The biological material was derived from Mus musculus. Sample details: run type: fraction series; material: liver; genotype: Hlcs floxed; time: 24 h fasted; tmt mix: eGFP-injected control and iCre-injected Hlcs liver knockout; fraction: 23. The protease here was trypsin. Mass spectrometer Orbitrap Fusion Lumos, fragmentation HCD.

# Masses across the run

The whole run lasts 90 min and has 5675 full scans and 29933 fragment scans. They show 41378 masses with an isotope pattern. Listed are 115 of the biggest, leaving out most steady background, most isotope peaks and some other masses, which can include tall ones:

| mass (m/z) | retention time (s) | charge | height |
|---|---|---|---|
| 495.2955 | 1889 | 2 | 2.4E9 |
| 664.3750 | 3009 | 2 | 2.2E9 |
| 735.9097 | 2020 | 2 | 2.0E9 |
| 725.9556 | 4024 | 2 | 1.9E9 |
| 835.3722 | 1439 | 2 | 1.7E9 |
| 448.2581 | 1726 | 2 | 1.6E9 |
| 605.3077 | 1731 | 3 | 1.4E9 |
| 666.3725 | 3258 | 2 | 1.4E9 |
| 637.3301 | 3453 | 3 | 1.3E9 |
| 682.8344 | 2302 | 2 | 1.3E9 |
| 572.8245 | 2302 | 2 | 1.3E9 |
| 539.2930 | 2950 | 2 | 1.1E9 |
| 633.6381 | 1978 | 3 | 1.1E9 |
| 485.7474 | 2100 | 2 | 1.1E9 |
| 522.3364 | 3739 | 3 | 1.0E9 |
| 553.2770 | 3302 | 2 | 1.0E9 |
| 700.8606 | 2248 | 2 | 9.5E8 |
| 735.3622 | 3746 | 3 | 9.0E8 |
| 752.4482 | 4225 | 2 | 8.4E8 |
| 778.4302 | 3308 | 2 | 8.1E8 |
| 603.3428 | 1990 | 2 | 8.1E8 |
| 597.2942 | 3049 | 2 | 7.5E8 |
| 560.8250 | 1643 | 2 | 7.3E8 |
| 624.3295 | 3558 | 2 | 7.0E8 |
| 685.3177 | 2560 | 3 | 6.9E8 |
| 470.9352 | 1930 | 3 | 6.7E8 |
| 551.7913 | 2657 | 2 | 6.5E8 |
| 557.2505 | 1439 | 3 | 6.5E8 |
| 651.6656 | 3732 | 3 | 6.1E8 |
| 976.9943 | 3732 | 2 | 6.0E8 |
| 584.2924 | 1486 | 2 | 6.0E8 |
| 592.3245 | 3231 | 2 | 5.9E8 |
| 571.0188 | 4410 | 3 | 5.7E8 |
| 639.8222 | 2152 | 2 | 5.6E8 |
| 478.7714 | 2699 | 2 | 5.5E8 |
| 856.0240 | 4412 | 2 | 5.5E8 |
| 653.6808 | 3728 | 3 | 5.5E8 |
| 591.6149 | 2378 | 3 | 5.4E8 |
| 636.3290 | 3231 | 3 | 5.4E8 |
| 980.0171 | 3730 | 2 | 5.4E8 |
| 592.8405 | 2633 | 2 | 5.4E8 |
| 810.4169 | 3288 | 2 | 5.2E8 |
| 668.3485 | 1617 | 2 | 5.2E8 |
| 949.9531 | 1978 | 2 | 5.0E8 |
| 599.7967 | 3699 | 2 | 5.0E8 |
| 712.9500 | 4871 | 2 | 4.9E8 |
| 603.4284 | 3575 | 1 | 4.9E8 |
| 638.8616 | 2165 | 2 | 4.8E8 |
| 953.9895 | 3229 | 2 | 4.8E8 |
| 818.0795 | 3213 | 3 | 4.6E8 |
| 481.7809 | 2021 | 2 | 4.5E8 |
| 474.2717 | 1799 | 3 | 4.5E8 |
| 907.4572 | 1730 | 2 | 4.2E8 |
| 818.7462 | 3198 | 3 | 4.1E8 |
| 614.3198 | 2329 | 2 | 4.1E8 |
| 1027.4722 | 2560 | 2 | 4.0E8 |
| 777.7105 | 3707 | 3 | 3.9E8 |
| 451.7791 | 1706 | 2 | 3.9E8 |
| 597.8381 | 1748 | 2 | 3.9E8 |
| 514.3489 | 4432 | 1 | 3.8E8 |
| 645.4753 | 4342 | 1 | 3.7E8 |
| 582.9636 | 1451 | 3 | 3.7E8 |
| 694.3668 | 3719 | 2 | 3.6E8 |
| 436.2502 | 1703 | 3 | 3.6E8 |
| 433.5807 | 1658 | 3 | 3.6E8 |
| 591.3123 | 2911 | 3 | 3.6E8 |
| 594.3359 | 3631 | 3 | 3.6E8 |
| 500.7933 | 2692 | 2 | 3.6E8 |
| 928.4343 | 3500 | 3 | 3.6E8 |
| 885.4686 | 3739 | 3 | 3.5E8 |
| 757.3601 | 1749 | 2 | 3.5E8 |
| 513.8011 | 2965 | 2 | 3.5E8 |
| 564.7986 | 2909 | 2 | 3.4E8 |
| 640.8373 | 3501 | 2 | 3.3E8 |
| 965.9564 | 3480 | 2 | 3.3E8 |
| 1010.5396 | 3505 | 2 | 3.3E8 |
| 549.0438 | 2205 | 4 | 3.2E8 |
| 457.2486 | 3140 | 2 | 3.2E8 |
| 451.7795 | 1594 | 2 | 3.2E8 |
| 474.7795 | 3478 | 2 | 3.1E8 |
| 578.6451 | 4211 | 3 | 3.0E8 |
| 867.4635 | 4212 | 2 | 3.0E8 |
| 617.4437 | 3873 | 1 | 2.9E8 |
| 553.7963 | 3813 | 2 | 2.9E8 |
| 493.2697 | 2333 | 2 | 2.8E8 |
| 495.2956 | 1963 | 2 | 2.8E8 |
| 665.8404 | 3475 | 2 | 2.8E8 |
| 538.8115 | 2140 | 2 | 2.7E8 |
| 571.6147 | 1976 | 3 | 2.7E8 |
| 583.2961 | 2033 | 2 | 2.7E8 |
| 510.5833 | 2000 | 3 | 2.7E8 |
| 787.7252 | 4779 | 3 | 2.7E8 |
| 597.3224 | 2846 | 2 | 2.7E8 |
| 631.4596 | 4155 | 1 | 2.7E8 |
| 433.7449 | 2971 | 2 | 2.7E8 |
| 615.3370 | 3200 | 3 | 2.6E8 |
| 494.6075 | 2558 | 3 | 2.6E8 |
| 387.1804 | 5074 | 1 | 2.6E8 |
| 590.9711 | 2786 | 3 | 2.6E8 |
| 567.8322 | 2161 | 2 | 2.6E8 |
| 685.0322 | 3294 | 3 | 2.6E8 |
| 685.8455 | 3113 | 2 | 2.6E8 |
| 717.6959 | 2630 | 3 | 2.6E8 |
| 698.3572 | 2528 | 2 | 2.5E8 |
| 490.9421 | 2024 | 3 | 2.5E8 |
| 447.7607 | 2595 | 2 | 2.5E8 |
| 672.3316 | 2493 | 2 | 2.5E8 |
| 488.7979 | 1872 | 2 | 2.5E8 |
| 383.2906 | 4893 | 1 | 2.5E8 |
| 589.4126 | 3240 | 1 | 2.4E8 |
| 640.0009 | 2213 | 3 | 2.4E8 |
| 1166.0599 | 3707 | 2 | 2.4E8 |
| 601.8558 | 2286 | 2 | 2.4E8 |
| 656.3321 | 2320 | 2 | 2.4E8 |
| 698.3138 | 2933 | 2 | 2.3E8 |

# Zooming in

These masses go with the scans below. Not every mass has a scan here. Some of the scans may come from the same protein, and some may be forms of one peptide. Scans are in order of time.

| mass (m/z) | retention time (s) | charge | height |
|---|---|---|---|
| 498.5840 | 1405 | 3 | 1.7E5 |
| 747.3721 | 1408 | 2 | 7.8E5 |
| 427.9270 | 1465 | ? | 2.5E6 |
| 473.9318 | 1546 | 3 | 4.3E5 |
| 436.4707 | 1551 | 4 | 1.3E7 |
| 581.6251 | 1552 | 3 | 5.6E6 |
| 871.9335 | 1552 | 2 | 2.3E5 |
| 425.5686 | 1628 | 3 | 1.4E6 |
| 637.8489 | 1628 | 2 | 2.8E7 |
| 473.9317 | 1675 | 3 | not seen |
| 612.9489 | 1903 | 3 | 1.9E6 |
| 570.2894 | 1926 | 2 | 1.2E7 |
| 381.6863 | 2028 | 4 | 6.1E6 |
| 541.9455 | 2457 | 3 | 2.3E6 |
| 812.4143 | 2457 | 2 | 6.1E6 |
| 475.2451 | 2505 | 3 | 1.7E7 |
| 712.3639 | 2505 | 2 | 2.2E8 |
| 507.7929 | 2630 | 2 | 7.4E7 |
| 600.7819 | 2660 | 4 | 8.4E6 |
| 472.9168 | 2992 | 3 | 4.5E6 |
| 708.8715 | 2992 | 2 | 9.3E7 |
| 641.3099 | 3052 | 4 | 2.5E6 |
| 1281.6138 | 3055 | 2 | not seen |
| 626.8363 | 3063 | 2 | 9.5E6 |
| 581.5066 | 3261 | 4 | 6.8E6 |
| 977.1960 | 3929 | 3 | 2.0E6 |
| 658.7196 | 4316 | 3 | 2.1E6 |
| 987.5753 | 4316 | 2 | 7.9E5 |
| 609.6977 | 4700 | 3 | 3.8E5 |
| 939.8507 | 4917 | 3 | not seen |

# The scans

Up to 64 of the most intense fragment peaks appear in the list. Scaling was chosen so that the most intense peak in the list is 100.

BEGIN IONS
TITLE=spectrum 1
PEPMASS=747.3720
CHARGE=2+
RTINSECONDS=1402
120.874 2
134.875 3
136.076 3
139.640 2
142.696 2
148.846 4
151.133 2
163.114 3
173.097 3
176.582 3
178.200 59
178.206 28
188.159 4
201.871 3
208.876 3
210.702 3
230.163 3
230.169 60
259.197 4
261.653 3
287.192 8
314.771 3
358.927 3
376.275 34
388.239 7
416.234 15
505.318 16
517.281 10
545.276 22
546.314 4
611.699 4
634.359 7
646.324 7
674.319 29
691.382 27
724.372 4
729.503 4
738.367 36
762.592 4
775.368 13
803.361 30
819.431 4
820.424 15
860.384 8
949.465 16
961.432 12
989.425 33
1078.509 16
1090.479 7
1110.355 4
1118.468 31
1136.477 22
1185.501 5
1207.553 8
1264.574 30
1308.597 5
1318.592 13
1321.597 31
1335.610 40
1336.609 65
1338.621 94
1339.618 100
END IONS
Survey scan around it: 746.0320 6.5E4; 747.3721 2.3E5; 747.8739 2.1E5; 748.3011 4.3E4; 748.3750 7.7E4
Interpreted peaks:
y1 +K(+229.16) 376.275
y2 +E 505.318
y3 +E 634.359
y4 +G 691.382
y5 +E 820.424
y6 +E 949.465
y7 +E 1078.509
y8 +E 1207.553
b1 +(+229.16)-G 287.192
b2 +E 416.234
b3 +E 545.276
b4 +E 674.319
b5 +E 803.361
b6 +G 860.384
b7 +E 989.425
b8 +E 1118.468
a1 259.197
a2 388.239
a3 517.281
a4 646.324
a5 775.368
a7 961.432
a8 1090.479
precursor-H2O++ 738.367
whole tag 230.169
Match: (+229.16)-GEEEEGEEK(+229.16) 0.99
From: Zinc finger protein 771 (Znf771, Q8BJ90)

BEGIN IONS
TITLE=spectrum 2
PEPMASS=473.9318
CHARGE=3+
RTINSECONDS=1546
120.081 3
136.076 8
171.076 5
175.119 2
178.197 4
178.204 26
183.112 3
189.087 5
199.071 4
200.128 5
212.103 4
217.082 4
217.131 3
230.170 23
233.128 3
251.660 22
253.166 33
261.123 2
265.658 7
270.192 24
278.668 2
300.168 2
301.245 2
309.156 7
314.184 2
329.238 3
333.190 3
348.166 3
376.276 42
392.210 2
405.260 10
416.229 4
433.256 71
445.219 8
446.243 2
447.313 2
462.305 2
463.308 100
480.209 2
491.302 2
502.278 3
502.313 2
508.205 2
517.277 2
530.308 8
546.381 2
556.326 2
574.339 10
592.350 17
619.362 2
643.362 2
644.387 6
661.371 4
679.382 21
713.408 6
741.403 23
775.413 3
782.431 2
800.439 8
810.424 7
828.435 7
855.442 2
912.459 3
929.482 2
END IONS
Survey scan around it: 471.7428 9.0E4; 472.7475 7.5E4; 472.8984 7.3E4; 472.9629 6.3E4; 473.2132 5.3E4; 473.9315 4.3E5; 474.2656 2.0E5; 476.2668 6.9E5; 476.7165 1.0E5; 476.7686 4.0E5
Interpreted peaks:
y1 +K(+229.16) 376.276
y2 +S 463.308
y3 +E 592.350
y4 +S 679.382
b2 +LR 270.192
b3 +Y 433.256
b3++ 217.131
b4 +P 530.308
b4++ 265.658
b5++ +P 314.184
b6 +N 741.403
b7 +S 828.435
y3-H2O 574.339
y4-H2O 661.371
y5-H2O 775.413
b2-NH3 253.166
b3-NH3 416.229
b7-H2O 810.424
a3 405.260
a4 502.313
a6 713.408
a7 800.439
int SE-CO 189.087
int SE-H2O 199.071
int PN 212.103
int SE 217.082
int YP-CO 233.128
int YP 261.123
int PPN 309.156
immonium Y 136.076
whole tag 230.170
Match: LRYPPNSESK(+229.16) 0.99
From: Aldehyde dehydrogenase family 3 member A2 (Aldh3a2, P47740)

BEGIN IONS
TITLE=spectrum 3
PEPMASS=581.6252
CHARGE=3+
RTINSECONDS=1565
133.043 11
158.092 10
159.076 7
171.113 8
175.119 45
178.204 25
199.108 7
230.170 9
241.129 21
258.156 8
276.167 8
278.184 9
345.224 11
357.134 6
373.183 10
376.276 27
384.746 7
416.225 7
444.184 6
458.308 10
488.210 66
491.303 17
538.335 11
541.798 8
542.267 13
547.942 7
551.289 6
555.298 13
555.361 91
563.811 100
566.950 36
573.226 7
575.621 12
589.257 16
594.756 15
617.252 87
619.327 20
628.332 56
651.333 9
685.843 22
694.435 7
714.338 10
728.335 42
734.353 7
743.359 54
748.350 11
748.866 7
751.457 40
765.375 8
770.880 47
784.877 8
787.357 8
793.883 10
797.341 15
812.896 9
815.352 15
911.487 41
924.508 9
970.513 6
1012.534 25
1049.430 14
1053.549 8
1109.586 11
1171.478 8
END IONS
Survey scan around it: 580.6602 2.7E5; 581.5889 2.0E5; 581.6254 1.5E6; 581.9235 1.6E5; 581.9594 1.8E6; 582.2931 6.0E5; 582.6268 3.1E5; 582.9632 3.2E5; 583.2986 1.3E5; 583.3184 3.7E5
Interpreted peaks:
y1 +R 175.119
y3 +GI 345.224
y4 +L 458.308
y5 +P 555.361
y5++ 278.184
y7++ +GR 384.746
y10++ +PTC(+57.02) 563.811
y11++ +E 628.332
y12++ +D 685.843
y13++ +D 743.359
y14+++ +R 547.942
b2 +TR 258.156
b3 +D 373.183
b4 +D 488.210
b5 +E 617.252
b7 +PT 815.352
b10++ +C(+57.02)GR 594.756
b13++ +PLG 728.335
b14++ +I 784.877
y1-NH3 158.092
y5-NH3 538.335
y6-NH3 694.435
y7-NH3 751.457
y8-NH3 911.487
y9-NH3 1012.534
y10-NH3 1109.586
y10-NH3++ 555.298
y11-H2O++ 619.327
y13-H2O++ 734.353
y14-NH3++ 812.896
b2-NH3 241.129
b7-H2O 797.341
b10-NH3 1171.478
a5 589.257
a7 787.357
precursor-H2O+++ 575.621
int LG 171.113
int PT 199.108
immonium C(cam) 133.043
Match: TRDDEPTC(+57.02)GRPLGIR 0.99
From: Adipocyte plasma membrane-associated protein (Apmap, Q9D7N9)

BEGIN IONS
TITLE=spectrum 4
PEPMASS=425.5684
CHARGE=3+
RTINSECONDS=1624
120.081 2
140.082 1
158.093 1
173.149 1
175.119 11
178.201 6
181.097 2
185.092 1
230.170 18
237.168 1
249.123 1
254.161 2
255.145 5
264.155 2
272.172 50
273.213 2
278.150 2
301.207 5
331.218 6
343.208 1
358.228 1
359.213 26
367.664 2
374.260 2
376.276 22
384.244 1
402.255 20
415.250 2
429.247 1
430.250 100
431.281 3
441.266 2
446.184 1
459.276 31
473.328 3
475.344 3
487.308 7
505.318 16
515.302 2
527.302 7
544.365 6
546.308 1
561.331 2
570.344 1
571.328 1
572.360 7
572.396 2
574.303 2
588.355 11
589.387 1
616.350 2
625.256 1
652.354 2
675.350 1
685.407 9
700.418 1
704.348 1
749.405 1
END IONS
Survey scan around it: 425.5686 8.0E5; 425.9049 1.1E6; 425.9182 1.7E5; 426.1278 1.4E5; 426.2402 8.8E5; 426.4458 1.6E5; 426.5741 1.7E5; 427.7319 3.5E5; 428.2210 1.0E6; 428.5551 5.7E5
Interpreted peaks:
y1 +R 175.119
y2 +P 272.172
b1 +(+229.16)-A 301.207
b2 +T 402.255
b3 +G 459.276
b4 +L 572.360
b5 +Q 700.418
y1-NH3 158.093
y2-H2O 254.161
y2-NH3 255.145
b2-H2O 384.244
b3-H2O 441.266
a1 273.213
a2 374.260
a3 431.281
a4 544.365
whole tag 230.170
Match: (+229.16)-ATGLQTSDPR 0.99
From: Glutaminase liver isoform, mitochondrial (Gls2, Q571F8)

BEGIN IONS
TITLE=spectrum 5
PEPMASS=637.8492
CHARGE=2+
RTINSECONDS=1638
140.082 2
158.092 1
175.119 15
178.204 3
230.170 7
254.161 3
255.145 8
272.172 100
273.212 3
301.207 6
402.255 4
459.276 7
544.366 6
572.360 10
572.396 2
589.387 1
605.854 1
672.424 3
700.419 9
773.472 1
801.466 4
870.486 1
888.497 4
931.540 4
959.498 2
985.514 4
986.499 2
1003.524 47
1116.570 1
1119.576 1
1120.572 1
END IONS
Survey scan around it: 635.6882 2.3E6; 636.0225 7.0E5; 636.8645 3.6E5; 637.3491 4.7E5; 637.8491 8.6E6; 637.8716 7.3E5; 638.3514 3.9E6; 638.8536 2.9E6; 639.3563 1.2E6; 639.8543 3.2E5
Same neutral mass as scan 4, at another charge and at about the same time. Recurring here: scan 4's b1, b2, b3, b4, b5, y1 and y2.
Interpreted peaks:
y1 +R 175.119
y2 +P 272.172
b1 +(+229.16)-A 301.207
b2 +T 402.255
b3 +G 459.276
b4 +L 572.360
b5 +Q 700.419
b6 +T 801.466
b7 +S 888.497
b8 +D 1003.524
y1-NH3 158.092
y2-H2O 254.161
y2-NH3 255.145
b7-H2O 870.486
b8-H2O 985.514
b8-NH3 986.499
a1 273.212
a4 544.366
a5 672.424
a6 773.472
whole tag 230.170
Match: (+229.16)-ATGLQTSDPR 0.99
From: Glutaminase liver isoform, mitochondrial (Gls2, Q571F8)

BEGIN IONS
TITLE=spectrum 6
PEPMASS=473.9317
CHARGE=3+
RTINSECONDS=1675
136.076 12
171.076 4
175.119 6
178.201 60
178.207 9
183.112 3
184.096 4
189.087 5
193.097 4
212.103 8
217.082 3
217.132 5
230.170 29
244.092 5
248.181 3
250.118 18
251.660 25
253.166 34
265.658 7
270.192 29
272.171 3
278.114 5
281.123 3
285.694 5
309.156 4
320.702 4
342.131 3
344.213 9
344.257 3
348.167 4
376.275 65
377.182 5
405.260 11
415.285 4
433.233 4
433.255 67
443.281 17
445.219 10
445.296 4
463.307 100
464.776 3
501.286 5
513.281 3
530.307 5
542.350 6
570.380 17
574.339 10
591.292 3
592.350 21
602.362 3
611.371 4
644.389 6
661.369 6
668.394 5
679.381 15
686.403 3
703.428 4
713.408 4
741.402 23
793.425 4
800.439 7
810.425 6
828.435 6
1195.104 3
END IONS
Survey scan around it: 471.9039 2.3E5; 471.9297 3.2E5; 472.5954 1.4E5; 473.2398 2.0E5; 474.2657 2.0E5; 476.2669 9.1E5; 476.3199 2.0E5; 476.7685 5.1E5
Same precursor as scan 2, but 2 min later. Shared peaks include that scan's b4, b4++, b6, b7, y1, y2, y3 and y4.
Interpreted peaks:
y1 +K(+229.16) 376.275
y2 +S 463.307
y3 +E 592.350
y4 +S 679.381
y5 +N 793.425
b2 +LR 270.192
b3 +Y 433.255
b3++ 217.132
b4 +P 530.307
b4++ 265.658
b6 +PN 741.402
b7 +S 828.435
y2-H2O 445.296
y3-H2O 574.339
y4-H2O 661.369
b2-NH3 253.166
b4-NH3 513.281
b7-H2O 810.425
a3 405.260
a6 713.408
a7 800.439
int SE-CO 189.087
int PN 212.103
int SE 217.082
int PPN 309.156
immonium Y 136.076
whole tag 230.170
Match: LRYPPNSESK(+229.16) 0.99
From: Aldehyde dehydrogenase family 3 member A2 (Aldh3a2, P47740)

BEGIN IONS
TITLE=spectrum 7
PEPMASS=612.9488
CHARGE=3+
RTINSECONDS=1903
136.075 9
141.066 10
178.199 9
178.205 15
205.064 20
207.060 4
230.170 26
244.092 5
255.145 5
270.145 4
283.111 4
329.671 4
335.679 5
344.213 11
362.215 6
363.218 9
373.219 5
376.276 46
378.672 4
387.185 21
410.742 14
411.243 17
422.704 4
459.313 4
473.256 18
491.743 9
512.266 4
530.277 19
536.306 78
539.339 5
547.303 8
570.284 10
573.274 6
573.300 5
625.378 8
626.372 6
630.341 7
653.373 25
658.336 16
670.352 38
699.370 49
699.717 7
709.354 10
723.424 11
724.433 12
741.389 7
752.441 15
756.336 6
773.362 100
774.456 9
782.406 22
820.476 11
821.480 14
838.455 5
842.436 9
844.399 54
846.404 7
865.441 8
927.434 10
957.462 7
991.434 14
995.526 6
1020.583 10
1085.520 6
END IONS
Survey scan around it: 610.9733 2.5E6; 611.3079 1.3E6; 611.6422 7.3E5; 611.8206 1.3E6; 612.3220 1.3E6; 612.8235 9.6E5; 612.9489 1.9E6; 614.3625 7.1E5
Interpreted peaks:
y1 +K(+229.16) 376.276
y2 +C(+57.02) 536.306
y3 +Y 699.370
y4 +M(+15.99) 846.404
b1 +(+229.16)-N 344.213
b2 +E 473.256
b3 +G 530.277
b4 +Q 658.336
b5 +D 773.362
b6 +A 844.399
b7 +M(+15.99) 991.434
y4-CH4SO 782.406
b3-H2O 512.266
b5-NH3 756.336
b7-CH4SO 927.434
a4 630.341
int QD 244.092
immonium Y 136.075
whole tag 230.170
Match: (+229.16)-NEGQDAM(+15.99)M(+15.99)YC(+57.02)K(+229.16) 0.99
From: Neuroplastin (Nptn, P97300)

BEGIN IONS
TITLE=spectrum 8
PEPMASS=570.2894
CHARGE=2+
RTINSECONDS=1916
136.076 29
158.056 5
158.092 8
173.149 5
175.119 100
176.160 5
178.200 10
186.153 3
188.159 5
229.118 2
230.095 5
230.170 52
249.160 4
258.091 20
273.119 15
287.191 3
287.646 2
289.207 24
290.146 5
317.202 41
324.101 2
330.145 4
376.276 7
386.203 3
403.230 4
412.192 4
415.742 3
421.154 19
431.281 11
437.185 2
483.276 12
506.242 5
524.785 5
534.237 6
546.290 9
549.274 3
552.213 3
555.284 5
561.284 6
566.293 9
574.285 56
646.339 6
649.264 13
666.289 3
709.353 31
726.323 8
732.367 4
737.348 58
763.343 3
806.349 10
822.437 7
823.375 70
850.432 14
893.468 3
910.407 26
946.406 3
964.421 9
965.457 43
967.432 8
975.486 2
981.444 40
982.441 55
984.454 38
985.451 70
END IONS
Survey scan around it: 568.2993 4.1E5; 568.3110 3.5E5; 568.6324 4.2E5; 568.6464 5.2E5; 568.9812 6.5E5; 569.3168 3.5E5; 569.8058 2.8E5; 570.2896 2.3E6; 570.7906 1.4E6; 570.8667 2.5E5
Interpreted peaks:
y1 +R 175.119
y2 +D 290.146
y3 +I 403.230
y4 +Y 566.293
y5 +C(+57.02) 726.323
y6 +P 823.375
y6++ 412.192
b1 +(+229.16)-S 317.202
b3 +PC(+57.02) 574.285
b4 +Y 737.348
b5 +I 850.432
b6 +D 965.457
y1-NH3 158.092
y2-NH3 273.119
y3-NH3 386.203
y6-NH3 806.349
a1 289.207
a3 546.290
a4 709.353
a5 822.437
precursor-H2O++ 561.284
int ID 229.118
int PC(+57.02)-CO 230.095
int PC(+57.02) 258.091
int C(+57.02)Y 324.101
int PC(+57.02)Y 421.154
int C(+57.02)YI 437.185
int PC(+57.02)YI 534.237
int C(+57.02)YID 552.213
int PC(+57.02)YID 649.264
immonium Y 136.076
whole tag 230.170
Match: (+229.16)-SPC(+57.02)YIDR 0.99
From: Aldehyde dehydrogenase family 3 member A2 (Aldh3a2, P47740)

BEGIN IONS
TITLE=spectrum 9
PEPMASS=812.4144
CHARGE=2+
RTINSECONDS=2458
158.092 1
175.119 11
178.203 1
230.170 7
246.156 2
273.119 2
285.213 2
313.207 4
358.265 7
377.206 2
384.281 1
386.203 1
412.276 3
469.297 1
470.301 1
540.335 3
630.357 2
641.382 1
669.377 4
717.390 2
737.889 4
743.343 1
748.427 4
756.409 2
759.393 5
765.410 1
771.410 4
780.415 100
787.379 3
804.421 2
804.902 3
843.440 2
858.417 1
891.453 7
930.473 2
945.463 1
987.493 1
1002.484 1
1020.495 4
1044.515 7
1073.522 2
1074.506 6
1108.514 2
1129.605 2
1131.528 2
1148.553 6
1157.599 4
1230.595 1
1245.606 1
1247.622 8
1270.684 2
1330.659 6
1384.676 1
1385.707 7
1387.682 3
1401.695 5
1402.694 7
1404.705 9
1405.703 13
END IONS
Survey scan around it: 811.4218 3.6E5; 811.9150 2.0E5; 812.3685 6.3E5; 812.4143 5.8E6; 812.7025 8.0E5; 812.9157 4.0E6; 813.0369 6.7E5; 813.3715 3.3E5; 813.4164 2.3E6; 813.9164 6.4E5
Interpreted peaks:
y1 +R 175.119
y6 630.357
y7 +S 717.390
y8 +S 804.421
y9 +S 891.453
y10 +E 1020.495
y11 +Q 1148.553
y12 +V 1247.622
b1 +(+229.16)-M(+15.99) 377.206
b9 1108.514
y1-NH3 158.092
y2-NH3 273.119
y3-NH3 386.203
y10-H2O 1002.484
y11-NH3 1131.528
y12-NH3 1230.595
b2-CH4SO 412.276
b3-CH4SO 540.335
b4-CH4SO 669.377
b5-CH4SO 756.409
b6-CH4SO 843.440
b7-CH4SO 930.473
b8-CH4SO 987.493
b9-CH4SO 1044.515
b10-CH4SO 1157.599
b11-CH4SO 1270.684
b12-CH4SO 1385.707
precursor-CH4SO++ 780.415
whole tag 230.170
Match: (+229.16)-M(+15.99)VQESSSGGLLDR 0.99
From: Glutaminase liver isoform, mitochondrial (Gls2, Q571F8)

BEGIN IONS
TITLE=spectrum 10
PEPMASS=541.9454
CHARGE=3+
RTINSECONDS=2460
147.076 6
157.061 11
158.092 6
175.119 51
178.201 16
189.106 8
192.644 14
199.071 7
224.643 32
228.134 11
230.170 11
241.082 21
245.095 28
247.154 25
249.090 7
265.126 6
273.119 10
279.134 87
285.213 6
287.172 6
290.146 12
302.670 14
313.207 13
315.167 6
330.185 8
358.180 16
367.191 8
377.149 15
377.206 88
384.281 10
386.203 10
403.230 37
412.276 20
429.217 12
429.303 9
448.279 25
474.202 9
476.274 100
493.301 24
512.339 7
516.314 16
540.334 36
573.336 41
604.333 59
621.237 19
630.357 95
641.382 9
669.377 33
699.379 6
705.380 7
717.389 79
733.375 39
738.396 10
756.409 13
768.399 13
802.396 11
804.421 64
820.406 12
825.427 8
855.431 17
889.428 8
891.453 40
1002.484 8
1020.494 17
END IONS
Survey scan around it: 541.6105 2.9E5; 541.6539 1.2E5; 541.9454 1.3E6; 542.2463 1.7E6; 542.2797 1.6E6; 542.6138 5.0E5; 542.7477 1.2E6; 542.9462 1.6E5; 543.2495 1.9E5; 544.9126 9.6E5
The same neutral mass as scan 9, at another charge and at about the same time. The peaks in common include scan 9's b1, y1, y6, y7, y8, y9 and y10.
Interpreted peaks:
y1 +R 175.119
y2 +D 290.146
y3 +L 403.230
y4 +L 516.314
y5 +G 573.336
y5++ 287.172
y6 +G 630.357
y7 +S 717.389
y8 +S 804.421
y9 +S 891.453
y10 +E 1020.494
b1 +(+229.16)-M(+15.99) 377.206
b2 +V 476.274
b3 +Q 604.333
b4 +E 733.375
b5 +S 820.406
y1-NH3 158.092
y2-NH3 273.119
y3-NH3 386.203
y7-H2O 699.379
y10-H2O 1002.484
b2-CH4SO 412.276
b3-CH4SO 540.334
b4-CH4SO 669.377
b5-CH4SO 756.409
b5-H2O 802.396
b6-H2O 889.428
a2 448.279
a4 705.380
int VQ 228.134
int SGGL 315.167
whole tag 230.170
Match: (+229.16)-M(+15.99)VQESSSGGLLDR 0.99
From: Glutaminase liver isoform, mitochondrial (Gls2, Q571F8)

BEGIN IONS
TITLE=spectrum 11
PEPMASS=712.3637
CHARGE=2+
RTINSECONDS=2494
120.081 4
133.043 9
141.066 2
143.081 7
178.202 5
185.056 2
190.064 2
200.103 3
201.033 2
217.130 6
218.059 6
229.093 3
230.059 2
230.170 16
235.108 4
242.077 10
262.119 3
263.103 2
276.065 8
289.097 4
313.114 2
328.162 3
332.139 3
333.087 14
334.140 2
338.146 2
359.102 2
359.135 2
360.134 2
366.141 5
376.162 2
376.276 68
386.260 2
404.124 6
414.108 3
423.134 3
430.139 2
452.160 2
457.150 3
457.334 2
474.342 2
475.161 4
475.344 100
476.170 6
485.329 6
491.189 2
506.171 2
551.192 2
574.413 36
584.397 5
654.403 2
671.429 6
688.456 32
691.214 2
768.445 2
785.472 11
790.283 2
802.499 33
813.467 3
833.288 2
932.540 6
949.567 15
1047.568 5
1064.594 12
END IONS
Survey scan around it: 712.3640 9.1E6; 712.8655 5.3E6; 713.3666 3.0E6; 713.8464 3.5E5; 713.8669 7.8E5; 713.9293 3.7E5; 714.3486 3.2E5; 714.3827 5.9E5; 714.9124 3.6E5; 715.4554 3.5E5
Interpreted peaks:
y1 +K(+229.16) 376.276
y2 +V 475.344
y3 +V 574.413
y4 +N 688.456
y5 +N 802.499
y6 +F 949.567
y7 +D 1064.594
b2 +AA 143.081
b3 +G 200.103
b4 +C(+57.02) 360.134
b5 +D 475.161
y2-H2O 457.334
y4-NH3 671.429
y5-NH3 785.472
y6-NH3 932.540
y7-NH3 1047.568
b5-H2O 457.150
b8-NH3 833.288
a4 332.139
int GC(+57.02)-CO 190.064
int GC(+57.02) 218.059
int NN 229.093
int DF-CO 235.108
int FN 262.119
int DF 263.103
int C(+57.02)D 276.065
int AGC(+57.02) 289.097
int NNV 328.162
int GC(+57.02)D 333.087
int FNN 376.162
int AGC(+57.02)D 404.124
int C(+57.02)DF 423.134
int DFNN 491.189
immonium F 120.081
immonium C(cam) 133.043
whole tag 230.170
Match: AAGC(+57.02)DFNNVVK(+229.16) 0.99
From: 2-iminobutanoate/2-iminopropanoate deaminase (Rida, P52760)

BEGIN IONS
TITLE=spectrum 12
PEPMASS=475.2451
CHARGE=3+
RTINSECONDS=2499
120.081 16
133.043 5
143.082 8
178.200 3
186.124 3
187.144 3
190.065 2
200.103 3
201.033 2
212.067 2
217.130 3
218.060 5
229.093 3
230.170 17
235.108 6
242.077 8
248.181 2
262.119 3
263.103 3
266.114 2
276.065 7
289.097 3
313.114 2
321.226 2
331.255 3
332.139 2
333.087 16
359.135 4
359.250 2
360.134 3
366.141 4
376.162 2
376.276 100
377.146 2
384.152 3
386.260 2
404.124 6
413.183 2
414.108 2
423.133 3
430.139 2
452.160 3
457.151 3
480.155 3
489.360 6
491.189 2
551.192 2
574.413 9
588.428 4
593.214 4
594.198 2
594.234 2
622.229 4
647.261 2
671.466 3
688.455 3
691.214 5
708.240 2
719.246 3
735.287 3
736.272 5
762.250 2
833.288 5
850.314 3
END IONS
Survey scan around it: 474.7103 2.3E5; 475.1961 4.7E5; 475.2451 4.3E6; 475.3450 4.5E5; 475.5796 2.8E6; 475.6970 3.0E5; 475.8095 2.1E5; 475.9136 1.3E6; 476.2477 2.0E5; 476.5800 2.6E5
Same neutral mass as scan 11, in a different charge state and at about the same time. Shared peaks include that scan's b2, b3, b4, y1, y3 and y4.
Interpreted peaks:
y1 +K(+229.16) 376.276
y3 +VV 574.413
y4 +N 688.455
b2 +AA 143.082
b3 +G 200.103
b4 +C(+57.02) 360.134
b6 +DF 622.229
b7 +N 736.272
b8 +N 850.314
y1-NH3 359.250
b5-H2O 457.151
b7-NH3 719.246
b8-NH3 833.288
a4 332.139
a6 594.234
int GC(+57.02)-CO 190.065
int GC(+57.02) 218.060
int NN 229.093
int DF-CO 235.108
int FN 262.119
int DF 263.103
int C(+57.02)D 276.065
int AGC(+57.02) 289.097
int GC(+57.02)D 333.087
int FNN 376.162
int DFN 377.146
int AGC(+57.02)D 404.124
int C(+57.02)DF 423.133
int GC(+57.02)DF 480.155
int DFNN 491.189
immonium F 120.081
immonium C(cam) 133.043
whole tag 230.170
Match: AAGC(+57.02)DFNNVVK(+229.16) 0.99
From: 2-iminobutanoate/2-iminopropanoate deaminase (Rida, P52760)

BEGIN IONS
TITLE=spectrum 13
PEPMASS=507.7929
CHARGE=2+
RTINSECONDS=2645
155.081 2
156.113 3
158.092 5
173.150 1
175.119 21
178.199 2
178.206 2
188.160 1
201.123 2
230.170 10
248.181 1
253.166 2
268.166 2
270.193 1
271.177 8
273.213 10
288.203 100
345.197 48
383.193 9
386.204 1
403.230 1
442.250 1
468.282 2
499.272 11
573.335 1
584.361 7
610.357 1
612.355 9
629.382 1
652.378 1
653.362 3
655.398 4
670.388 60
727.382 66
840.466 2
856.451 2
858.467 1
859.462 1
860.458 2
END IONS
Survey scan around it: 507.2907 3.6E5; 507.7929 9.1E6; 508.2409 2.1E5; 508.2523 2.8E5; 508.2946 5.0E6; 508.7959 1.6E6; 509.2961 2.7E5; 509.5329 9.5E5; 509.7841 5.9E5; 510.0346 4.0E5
Interpreted peaks:
y1 +R 175.119
y2 +L 288.203
y3 +D 403.230
y5 +GL 573.335
y6 +P 670.388
b1 +(+229.16)-D 345.197
b2 +P 442.250
b3 +G 499.272
b4 +L 612.355
b5 +D 727.382
b6 +L 840.466
y1-NH3 158.092
y2-H2O 270.193
y2-NH3 271.177
y3-NH3 386.204
y6-H2O 652.378
y6-NH3 653.362
a4 584.361
int PG 155.081
int PGL 268.166
int PGLD 383.193
whole tag 230.170
Match: (+229.16)-DPGLDLR 0.99
From: Ester hydrolase C11orf54 homolog (Q91V76)

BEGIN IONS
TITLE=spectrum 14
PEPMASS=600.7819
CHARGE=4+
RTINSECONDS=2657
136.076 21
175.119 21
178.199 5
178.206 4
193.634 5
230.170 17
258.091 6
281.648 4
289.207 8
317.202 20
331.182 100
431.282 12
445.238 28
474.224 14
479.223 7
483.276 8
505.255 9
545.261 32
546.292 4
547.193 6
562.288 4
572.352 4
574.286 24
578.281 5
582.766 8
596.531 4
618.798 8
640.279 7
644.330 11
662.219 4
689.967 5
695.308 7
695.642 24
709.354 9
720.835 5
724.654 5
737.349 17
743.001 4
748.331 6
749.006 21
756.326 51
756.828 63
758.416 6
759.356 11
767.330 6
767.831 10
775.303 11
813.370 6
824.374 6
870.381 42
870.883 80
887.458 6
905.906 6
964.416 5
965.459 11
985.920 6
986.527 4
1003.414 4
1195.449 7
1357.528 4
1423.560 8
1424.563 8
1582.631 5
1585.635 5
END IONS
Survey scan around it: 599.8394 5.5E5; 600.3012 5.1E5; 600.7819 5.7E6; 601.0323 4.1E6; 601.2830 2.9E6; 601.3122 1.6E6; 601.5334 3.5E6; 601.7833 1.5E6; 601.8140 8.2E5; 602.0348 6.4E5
Relative to scan 8, this peptide measures about 1260.53 Da heavier. Shared peaks include that scan's b1, b3, b4, b6 and y1.
Interpreted peaks:
y1 +R 175.119
y4 +AC(+57.02)R 562.288
y4++ 281.648
y5++ +V 331.182
y7++ +LD 445.238
y9++ +C(+57.02)D 582.766
y10++ +D 640.279
y11+++ +R 479.223
y16+++ 695.308
b1 +(+229.16)-S 317.202
b3 +PC(+57.02) 574.286
b4 +Y 737.349
b6 +ID 965.459
b8++ +RD 618.798
b10++ +C(+57.02)D 756.326
b12++ +LD 870.381
y3-NH3 474.224
y4-NH3 545.261
y5-NH3 644.330
y6-NH3 759.356
y12-NH3++ 767.330
a1 289.207
a3 546.292
a4 709.354
precursor-NH3++++ 596.531
int PC(+57.02) 258.091
int DRDC(+57.02) 547.193
immonium Y 136.076
whole tag 230.170
b10++ isotope 756.828
y12-NH3++ isotope 767.831
b12++ isotope 870.883
Match: (+229.16)-SPC(+57.02)YIDRDC(+57.02)DLDVAC(+57.02)RR 0.99
From: Aldehyde dehydrogenase family 3 member A2 (Aldh3a2, P47740)

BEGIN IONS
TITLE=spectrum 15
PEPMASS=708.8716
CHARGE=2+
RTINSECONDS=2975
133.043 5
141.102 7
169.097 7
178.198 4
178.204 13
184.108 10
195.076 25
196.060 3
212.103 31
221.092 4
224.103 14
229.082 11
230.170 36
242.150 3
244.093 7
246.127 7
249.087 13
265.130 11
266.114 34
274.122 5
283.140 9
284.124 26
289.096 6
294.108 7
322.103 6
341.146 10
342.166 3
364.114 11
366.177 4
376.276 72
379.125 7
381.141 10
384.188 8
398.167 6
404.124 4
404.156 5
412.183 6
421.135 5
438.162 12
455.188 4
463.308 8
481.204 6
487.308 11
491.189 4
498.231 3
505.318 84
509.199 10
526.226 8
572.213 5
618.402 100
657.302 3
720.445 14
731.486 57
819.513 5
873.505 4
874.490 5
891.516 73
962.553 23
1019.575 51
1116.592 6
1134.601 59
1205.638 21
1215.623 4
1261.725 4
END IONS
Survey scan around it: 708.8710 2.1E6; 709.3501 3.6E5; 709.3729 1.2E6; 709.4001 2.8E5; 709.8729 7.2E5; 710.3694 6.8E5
Interpreted peaks:
y1 +K(+229.16) 376.276
y2 +E 505.318
y3 +L 618.402
y4 +L 731.486
y5 +C(+57.02) 891.516
y6 +A 962.553
y7 +G 1019.575
y8 +D 1134.601
y9 +A 1205.638
b2 +NP 212.103
b3 +A 283.140
b4 +D 398.167
b5 +G 455.188
b6 +A 526.226
y2-H2O 487.308
y5-H2O 873.505
y5-NH3 874.490
y8-H2O 1116.592
b2-NH3 195.076
b3-H2O 265.130
b3-NH3 266.114
b4-NH3 381.141
b5-NH3 438.162
b6-NH3 509.199
a2 184.108
a6 498.231
int PA-CO 141.102
int PA 169.097
int ADG 244.093
int C(+57.02)L-CO 246.127
int C(+57.02)L 274.122
int PAD 284.124
int GAC(+57.02) 289.096
int PADG 341.146
int DGAC(+57.02) 404.124
int PADGA 412.183
int PADGAC(+57.02) 572.213
immonium C(cam) 133.043
whole tag 230.170
Match: NPADGAC(+57.02)LLEK(+229.16) 0.99
From: Ester hydrolase C11orf54 homolog (Q91V76)

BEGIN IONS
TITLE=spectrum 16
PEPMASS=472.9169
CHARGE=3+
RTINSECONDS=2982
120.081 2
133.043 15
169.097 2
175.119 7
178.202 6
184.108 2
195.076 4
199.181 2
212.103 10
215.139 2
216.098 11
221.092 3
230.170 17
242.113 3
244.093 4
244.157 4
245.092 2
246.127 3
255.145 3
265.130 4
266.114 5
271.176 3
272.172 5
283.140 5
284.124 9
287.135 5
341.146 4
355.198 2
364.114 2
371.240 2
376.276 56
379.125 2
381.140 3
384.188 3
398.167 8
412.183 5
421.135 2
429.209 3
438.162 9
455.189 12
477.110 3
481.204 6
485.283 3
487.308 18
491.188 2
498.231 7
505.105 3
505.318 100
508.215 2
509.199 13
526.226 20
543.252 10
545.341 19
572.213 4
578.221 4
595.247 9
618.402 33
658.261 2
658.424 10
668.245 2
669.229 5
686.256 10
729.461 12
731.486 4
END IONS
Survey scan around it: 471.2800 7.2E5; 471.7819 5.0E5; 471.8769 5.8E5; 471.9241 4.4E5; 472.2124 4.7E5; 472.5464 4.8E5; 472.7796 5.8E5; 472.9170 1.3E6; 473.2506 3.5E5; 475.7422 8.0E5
Same neutral mass as scan 15, at another charge and at about the same time. Shared peaks include scan 15's b3, b4, b5, b6, y1, y2, y3 and y4.
Interpreted peaks:
y1 +K(+229.16) 376.276
y2 +E 505.318
y3 +L 618.402
y4 +L 731.486
b2 +NP 212.103
b3 +A 283.140
b4 +D 398.167
b5 +G 455.189
b6 +A 526.226
b7 +C(+57.02) 686.256
y2-H2O 487.308
y2-H2O++ 244.157
b2-NH3 195.076
b3-H2O 265.130
b3-NH3 266.114
b4-NH3 381.140
b5-NH3 438.162
b6-H2O 508.215
b6-NH3 509.199
b7-H2O 668.245
b7-NH3 669.229
a2 184.108
a3 255.145
a6 498.231
a7 658.261
int PA 169.097
int ADG 244.093
int PAD 284.124
int PADG 341.146
int PADGA 412.183
int PADGAC(+57.02) 572.213
immonium C(cam) 133.043
whole tag 230.170
Match: NPADGAC(+57.02)LLEK(+229.16) 0.99
From: Ester hydrolase C11orf54 homolog (Q91V76)

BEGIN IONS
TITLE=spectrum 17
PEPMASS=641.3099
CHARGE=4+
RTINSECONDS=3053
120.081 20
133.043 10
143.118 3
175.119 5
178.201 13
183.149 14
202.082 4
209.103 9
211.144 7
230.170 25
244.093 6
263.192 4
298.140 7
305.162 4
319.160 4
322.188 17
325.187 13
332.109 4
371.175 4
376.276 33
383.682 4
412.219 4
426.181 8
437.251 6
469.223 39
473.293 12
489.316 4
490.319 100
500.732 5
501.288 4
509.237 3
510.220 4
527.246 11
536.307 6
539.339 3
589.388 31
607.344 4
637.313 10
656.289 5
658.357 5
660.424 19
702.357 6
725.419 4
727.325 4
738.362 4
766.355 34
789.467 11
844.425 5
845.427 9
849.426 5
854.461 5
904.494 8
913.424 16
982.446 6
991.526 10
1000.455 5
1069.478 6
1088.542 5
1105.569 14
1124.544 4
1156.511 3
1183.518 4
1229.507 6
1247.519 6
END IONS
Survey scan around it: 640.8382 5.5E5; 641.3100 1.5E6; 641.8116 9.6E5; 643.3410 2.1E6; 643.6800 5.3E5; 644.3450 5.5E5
Interpreted peaks:
y1 +K(+229.16) 376.276
y2 +N 490.319
y3 +V 589.388
y4 +A 660.424
y5 +E 789.467
y6 +D 904.494
y7 +S 991.526
y8 +N 1105.569
y10++ +PL 658.357
b2 +AH 209.103
b3 +I 322.188
b4 +M(+15.99) 469.223
b6 +PA 637.313
b6++ 319.160
b7 +E 766.355
b7++ 383.682
b8 +F 913.424
b9 +S 1000.455
b9++ 500.732
b11 +SC(+57.02) 1247.519
y2-NH3 473.293
y8-NH3 1088.542
b7-CH4SO 702.357
b8-CH4SO 849.426
b9-H2O 982.446
b10-H2O 1069.478
b11-CH4SO 1183.518
b11-H2O 1229.507
a7 738.362
int PL-CO 183.149
int NS 202.082
int PL 211.144
int PAE 298.140
int PLN 325.187
int SDE 332.109
int C(+57.02)PL 371.175
int PLNS 412.219
int PLNSD 527.246
int PLNSDE 656.289
immonium F 120.081
immonium C(cam) 133.043
whole tag 230.170
Match: AHIM(+15.99)PAEFSSC(+57.02)PLNSDEAVNK(+229.16) 0.99
From: Ester hydrolase C11orf54 homolog (Q91V76)

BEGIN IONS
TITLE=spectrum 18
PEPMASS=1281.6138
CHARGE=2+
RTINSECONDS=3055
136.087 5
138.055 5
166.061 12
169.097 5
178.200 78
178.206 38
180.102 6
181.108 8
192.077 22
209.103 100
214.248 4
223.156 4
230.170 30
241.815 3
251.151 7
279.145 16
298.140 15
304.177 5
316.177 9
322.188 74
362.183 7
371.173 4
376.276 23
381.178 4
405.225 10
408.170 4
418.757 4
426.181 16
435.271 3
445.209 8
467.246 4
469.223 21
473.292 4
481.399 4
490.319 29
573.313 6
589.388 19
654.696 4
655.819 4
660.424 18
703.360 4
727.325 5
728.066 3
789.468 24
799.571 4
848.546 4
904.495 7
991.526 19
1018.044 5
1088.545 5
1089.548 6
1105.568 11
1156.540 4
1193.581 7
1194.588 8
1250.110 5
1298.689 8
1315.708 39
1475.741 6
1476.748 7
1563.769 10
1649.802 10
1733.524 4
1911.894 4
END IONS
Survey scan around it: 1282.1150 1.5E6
Same neutral mass as scan 17, at another charge and at about the same time. Shared peaks include that scan's y1, y2, y3, y4, y5, y6, y7 and y8.
Interpreted peaks:
y1 +K(+229.16) 376.276
y2 +N 490.319
y3 +V 589.388
y4 +A 660.424
y5 +E 789.468
y6 +D 904.495
y7 +S 991.526
y8 +N 1105.568
y10 +PL 1315.708
y11 +C(+57.02) 1475.741
y13 +SS 1649.802
b2 +AH 209.103
b3 +I 322.188
b4 +M(+15.99) 469.223
y2-NH3 473.292
y8-NH3 1088.545
y10-NH3 1298.689
b3-H2O 304.177
b4-CH4SO 405.225
b6-CH4SO 573.313
a2 181.108
int PA 169.097
int HI-CO 223.156
int HI 251.151
int PAE 298.140
int C(+57.02)PL 371.173
int PAEF 445.209
whole tag 230.170
y8-NH3 isotope 1089.548
y11 isotope 1476.748
Match: AHIM(+15.99)PAEFSSC(+57.02)PLNSDEAVNK(+229.16) 0.99
From: Ester hydrolase C11orf54 homolog (Q91V76)

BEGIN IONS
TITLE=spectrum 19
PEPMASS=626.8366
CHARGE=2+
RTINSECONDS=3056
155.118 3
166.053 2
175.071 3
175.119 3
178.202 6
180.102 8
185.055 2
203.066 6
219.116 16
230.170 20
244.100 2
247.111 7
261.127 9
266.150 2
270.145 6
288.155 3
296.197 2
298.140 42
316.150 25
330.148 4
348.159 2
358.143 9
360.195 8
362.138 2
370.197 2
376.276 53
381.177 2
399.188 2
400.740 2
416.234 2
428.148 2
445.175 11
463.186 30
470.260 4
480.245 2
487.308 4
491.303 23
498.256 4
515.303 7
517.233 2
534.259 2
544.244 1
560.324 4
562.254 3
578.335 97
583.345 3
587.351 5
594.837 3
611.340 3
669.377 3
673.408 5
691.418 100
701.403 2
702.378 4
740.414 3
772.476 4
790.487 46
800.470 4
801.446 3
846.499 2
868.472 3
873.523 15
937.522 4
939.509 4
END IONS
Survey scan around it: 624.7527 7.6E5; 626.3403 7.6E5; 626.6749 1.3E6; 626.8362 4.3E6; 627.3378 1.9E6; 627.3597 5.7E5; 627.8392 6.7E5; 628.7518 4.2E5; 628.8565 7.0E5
Interpreted peaks:
y1 +K(+229.16) 376.276
y2 +D 491.303
y3 +S 578.335
y4 +L 691.418
y5 +V 790.487
y6 +M(+15.99) 937.522
b2 +DS 203.066
b3 +L 316.150
b4 +M(+15.99) 463.186
b5 +V 562.254
y3-H2O 560.324
y4-H2O 673.408
y5-H2O 772.476
y6-CH4SO 873.523
b2-H2O 185.055
b3-H2O 298.140
b4-CH4SO 399.188
b4-H2O 445.175
b5-CH4SO 498.256
b5-H2O 544.244
b6-CH4SO 611.340
a2 175.071
a3 288.155
a5 534.259
precursor-CH4SO++ 594.837
int M(+15.99)V-CO 219.116
int M(+15.99)V 247.111
int LM(+15.99) 261.127
int SLM(+15.99)-H2O 330.148
int SLM(+15.99) 348.159
int LM(+15.99)V 360.195
whole tag 230.170
Match: DSLM(+15.99)VLSDK(+229.16) 0.99
From: Cyclic GMP-AMP phosphodiesterase SMPDL3A (Smpdl3a, P70158)

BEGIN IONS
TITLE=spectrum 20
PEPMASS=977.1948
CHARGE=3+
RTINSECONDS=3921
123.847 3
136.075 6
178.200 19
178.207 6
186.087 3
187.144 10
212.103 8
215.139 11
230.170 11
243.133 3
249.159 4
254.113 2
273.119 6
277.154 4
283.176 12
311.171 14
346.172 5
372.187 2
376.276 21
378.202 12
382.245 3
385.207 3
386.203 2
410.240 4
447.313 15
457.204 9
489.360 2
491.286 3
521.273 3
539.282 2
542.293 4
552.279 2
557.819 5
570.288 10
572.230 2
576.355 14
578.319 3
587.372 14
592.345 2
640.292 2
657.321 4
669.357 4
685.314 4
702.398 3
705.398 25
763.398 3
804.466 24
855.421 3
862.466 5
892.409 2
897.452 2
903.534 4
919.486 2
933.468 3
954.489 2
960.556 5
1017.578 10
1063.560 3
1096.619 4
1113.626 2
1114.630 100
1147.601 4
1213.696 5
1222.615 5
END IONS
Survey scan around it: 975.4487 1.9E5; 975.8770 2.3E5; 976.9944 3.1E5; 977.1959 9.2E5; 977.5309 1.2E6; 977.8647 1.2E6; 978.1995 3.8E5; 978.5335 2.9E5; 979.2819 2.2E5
Interpreted peaks:
y1 +K(+229.16) 376.276
y2 +A 447.313
y3 +E 576.355
y4 +E 705.398
y5 +V 804.466
y6 +V 903.534
y7 +G 960.556
y8 +G 1017.578
y9 +P 1114.630
y9++ 557.819
y10 +V 1213.696
b2 +TI 215.139
b3 +Y 378.202
b4 +I 491.286
b5 +S 578.319
b7 +GQ 763.398
b8 +V 862.466
b9 +G 919.486
b11 +LD 1147.601
y9-H2O 1096.619
a2 187.144
int GQ 186.087
int PGG 212.103
int IY-CO 249.159
int SGQ 273.119
int IY 277.154
int VPGG 311.171
int SGQV 372.187
int VGLD 385.207
int ISGQ 386.203
int PGGVV 410.240
int PSSGQ 457.204
int PGGVVE 539.282
int PSSGQL 570.288
immonium Y 136.075
whole tag 230.170
Match: TIYISGQVGLDPSSGQLVPGGVVEEAK(+229.16) 0.99
From: 2-iminobutanoate/2-iminopropanoate deaminase (Rida, P52760)

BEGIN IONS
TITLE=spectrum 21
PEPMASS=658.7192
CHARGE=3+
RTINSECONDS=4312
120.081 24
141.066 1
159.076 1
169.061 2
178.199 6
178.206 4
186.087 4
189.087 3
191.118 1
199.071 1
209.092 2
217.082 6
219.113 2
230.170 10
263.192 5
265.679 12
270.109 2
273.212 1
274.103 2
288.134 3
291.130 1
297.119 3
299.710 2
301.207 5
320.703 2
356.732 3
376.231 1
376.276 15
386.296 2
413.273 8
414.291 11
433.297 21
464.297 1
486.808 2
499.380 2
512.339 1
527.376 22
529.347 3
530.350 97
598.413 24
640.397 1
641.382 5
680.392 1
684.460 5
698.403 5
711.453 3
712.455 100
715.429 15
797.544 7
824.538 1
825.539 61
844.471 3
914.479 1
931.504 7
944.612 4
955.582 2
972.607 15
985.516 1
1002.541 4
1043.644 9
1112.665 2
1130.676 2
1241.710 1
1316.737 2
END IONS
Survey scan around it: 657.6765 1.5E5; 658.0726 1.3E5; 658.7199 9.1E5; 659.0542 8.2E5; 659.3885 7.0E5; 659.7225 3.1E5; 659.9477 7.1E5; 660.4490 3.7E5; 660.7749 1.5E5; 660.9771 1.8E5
Interpreted peaks:
y1 +K(+229.16) 376.276
y2 +G 433.297
y3 +P 530.350
y3++ 265.679
y5 +GQ 715.429
y6 +E 844.471
y7 +S 931.504
y8 +A 1002.541
b1 +(+229.16)-A 301.207
b2 +L 414.291
b3 +L 527.376
b4 +A 598.413
b5 +N 712.455
b6 +L 825.539
b7 +F 972.607
b8 +A 1043.644
b9 +S 1130.676
b11 +EG 1316.737
y3-H2O 512.339
y4-H2O 640.397
y4-NH3 641.382
y5-NH3 698.403
y7-NH3 914.479
y8-NH3 985.516
b7-NH3 955.582
b9-H2O 1112.665
b10-H2O 1241.710
a1 273.212
a2 386.296
a3 499.380
a5 684.460
a6 797.544
a7 944.612
int AS-H2O 141.066
int AS 159.076
int AN 186.087
int SE-CO 189.087
int FA-CO 191.118
int SE-H2O 199.071
int SE 217.082
int FA 219.113
int SEG 274.103
immonium F 120.081
whole tag 230.170
Match: (+229.16)-ALLANLFASEGQPGK(+229.16) 0.99
From: Ester hydrolase C11orf54 homolog (Q91V76)

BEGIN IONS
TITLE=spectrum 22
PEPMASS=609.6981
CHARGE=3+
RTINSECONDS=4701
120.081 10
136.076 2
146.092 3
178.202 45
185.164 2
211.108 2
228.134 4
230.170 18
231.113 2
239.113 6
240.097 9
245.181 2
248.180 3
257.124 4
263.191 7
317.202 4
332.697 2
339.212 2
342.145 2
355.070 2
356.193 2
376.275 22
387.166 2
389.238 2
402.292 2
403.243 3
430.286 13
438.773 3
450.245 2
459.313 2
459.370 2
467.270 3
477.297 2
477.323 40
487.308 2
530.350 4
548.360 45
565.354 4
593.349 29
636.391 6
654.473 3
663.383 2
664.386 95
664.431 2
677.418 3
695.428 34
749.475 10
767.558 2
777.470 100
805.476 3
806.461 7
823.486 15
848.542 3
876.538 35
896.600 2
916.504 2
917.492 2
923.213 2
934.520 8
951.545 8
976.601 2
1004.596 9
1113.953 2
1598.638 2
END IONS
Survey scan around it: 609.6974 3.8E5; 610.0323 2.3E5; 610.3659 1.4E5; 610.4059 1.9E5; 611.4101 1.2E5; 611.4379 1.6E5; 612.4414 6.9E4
Interpreted peaks:
y1 +K(+229.16) 376.275
y2 +T 477.323
y3 +A 548.360
y4 +F 695.428
y5 +Q 823.486
y6 +Q 951.545
b1 +(+229.16)-S 317.202
b2 +L 430.286
b3 +Y 593.349
b4 +A 664.386
b5 +L 777.470
b6 +V 876.538
b7 +Q 1004.596
y2-H2O 459.313
y3-H2O 530.350
y4-H2O 677.418
y4-H2O++ 339.212
y5-H2O 805.476
y5-NH3 806.461
y5-H2O++ 403.243
y6-NH3 934.520
y6-H2O++ 467.270
a2 402.292
a3 565.354
a4 636.391
a5 749.475
a6 848.542
a7 976.601
int VQ 228.134
int QQ 257.124
int VQQ 356.193
immonium F 120.081
immonium Y 136.076
whole tag 230.170
Match: (+229.16)-SLYALVQQFATK(+229.16) 0.99
From: Cyclic GMP-AMP phosphodiesterase SMPDL3A (Smpdl3a, P70158)

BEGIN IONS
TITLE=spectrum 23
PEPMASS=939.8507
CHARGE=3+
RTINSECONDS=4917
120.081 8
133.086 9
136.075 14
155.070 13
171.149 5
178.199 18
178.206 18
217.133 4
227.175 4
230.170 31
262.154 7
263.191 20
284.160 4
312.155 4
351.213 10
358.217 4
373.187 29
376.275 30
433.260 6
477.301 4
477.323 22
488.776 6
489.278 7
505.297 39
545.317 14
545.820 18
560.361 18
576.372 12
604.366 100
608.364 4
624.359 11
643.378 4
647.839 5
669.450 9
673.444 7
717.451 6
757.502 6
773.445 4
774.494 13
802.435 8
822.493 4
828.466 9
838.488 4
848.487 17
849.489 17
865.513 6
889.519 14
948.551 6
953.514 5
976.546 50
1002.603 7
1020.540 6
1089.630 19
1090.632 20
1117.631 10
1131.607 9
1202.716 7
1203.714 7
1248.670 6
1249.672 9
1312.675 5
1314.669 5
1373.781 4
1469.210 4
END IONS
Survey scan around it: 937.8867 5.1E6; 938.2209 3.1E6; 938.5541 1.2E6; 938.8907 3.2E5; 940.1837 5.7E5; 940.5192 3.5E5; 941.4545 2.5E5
Interpreted peaks:
y1 +K(+229.16) 376.275
y2 +T 477.323
y3 +M(+15.99) 624.359
y5 +TL 838.488
y6 +D 953.514
y9 +MDI 1312.675
b2 +(+229.16)-FQ 505.297
b3 +V 604.366
b5 +PF 848.487
b6 +Q 976.546
b7 +L 1089.630
b8 +L 1202.716
y3-CH4SO 560.361
y4-CH4SO 673.444
y5-CH4SO 774.494
y6-CH4SO 889.519
y7-CH4SO 1002.603
y8-CH4SO 1117.631
y9-CH4SO 1248.670
y9-H2O++ 647.839
a2 477.301
a3 576.372
a6 948.551
int LL 227.175
int PFQ 373.187
immonium F 120.081
whole tag 230.170
b5 isotope 849.489
b7 isotope 1090.632
b8 isotope 1203.714
y9-CH4SO isotope 1249.672
Match: (+229.16)-FQVPFQLLTSLMDIDTLM(+15.99)TK(+229.16) at M+2 0.95
From: Tryptophan 2,3-dioxygenase (Tdo2, P48776)

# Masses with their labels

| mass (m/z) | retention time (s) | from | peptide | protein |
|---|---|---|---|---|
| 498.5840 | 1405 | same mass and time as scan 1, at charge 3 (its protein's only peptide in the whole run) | (+229.16)-GEEEEGEEK(+229.16) | Znf771 (rests on one peptide) |
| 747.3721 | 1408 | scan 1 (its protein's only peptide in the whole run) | (+229.16)-GEEEEGEEK(+229.16) | Znf771 (rests on one peptide) |
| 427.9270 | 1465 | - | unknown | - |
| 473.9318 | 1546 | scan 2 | LRYPPNSESK(+229.16) | Aldh3a2 |
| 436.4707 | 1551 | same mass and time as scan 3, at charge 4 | TRDDEPTC(+57.02)GRPLGIR | Apmap |
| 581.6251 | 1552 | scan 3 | TRDDEPTC(+57.02)GRPLGIR | Apmap |
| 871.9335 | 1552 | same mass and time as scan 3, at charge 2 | TRDDEPTC(+57.02)GRPLGIR | Apmap |
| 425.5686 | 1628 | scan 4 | (+229.16)-ATGLQTSDPR | Gls2 |
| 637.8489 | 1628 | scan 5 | (+229.16)-ATGLQTSDPR | Gls2 |
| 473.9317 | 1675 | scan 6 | LRYPPNSESK(+229.16) | Aldh3a2 |
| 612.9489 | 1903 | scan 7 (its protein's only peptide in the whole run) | (+229.16)-NEGQDAM(+15.99)M(+15.99)YC(+57.02)K(+229.16) | Nptn (rests on one peptide) |
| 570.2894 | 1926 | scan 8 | (+229.16)-SPC(+57.02)YIDR | Aldh3a2 |
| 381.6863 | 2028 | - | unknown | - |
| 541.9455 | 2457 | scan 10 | (+229.16)-M(+15.99)VQESSSGGLLDR | Gls2 |
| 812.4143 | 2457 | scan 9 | (+229.16)-M(+15.99)VQESSSGGLLDR | Gls2 |
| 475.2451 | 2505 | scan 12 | AAGC(+57.02)DFNNVVK(+229.16) | Rida |
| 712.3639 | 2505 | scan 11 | AAGC(+57.02)DFNNVVK(+229.16) | Rida |
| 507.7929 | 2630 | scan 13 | (+229.16)-DPGLDLR | Ester hydrolase C11orf54 homolog (Q91V76) |
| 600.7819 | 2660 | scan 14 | (+229.16)-SPC(+57.02)YIDRDC(+57.02)DLDVAC(+57.02)RR | Aldh3a2 |
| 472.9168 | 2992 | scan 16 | NPADGAC(+57.02)LLEK(+229.16) | Ester hydrolase C11orf54 homolog (Q91V76) |
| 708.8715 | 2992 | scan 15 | NPADGAC(+57.02)LLEK(+229.16) | Ester hydrolase C11orf54 homolog (Q91V76) |
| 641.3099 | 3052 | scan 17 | AHIM(+15.99)PAEFSSC(+57.02)PLNSDEAVNK(+229.16) | Ester hydrolase C11orf54 homolog (Q91V76) |
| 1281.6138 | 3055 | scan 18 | AHIM(+15.99)PAEFSSC(+57.02)PLNSDEAVNK(+229.16) | Ester hydrolase C11orf54 homolog (Q91V76) |
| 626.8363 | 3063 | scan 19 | DSLM(+15.99)VLSDK(+229.16) | Smpdl3a |
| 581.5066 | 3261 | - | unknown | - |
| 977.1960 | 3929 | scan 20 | TIYISGQVGLDPSSGQLVPGGVVEEAK(+229.16) | Rida |
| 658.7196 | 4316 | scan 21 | (+229.16)-ALLANLFASEGQPGK(+229.16) | Ester hydrolase C11orf54 homolog (Q91V76) |
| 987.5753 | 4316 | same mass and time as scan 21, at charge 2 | (+229.16)-ALLANLFASEGQPGK(+229.16) | Ester hydrolase C11orf54 homolog (Q91V76) |
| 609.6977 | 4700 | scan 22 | (+229.16)-SLYALVQQFATK(+229.16) | Smpdl3a |
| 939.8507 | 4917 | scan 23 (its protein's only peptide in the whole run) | (+229.16)-FQVPFQLLTSLMDIDTLM(+15.99)TK(+229.16) at M+2 | Tdo2 (rests on one peptide) |

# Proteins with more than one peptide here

- Scans 2, 6, 8 and 14: 3 peptides of Aldehyde dehydrogenase family 3 member A2 (Aldh3a2, P47740). These scans cover residues 212-228 and 438-447 of its 484 residues.
- Scans 4, 5, 9 and 10: 2 peptides of Glutaminase liver isoform, mitochondrial (Gls2, Q571F8). These scans cover residues 98-107 and 118-130 of its 602 residues.
- Scans 11, 12 and 20: 2 peptides of 2-iminobutanoate/2-iminopropanoate deaminase (Rida, P52760). These scans cover residues 30-56 and 68-78 of its 135 residues.
- Scans 13, 15, 16, 17, 18 and 21: 4 peptides of Ester hydrolase C11orf54 homolog (Q91V76). These scans cover residues 134-144, 155-169, 216-236 and 257-263 of its 315 residues.
- Scans 19 and 22: 2 peptides of Cyclic GMP-AMP phosphodiesterase SMPDL3A (Smpdl3a, P70158). These scans cover residues 294-302 and 384-395 of its 445 residues.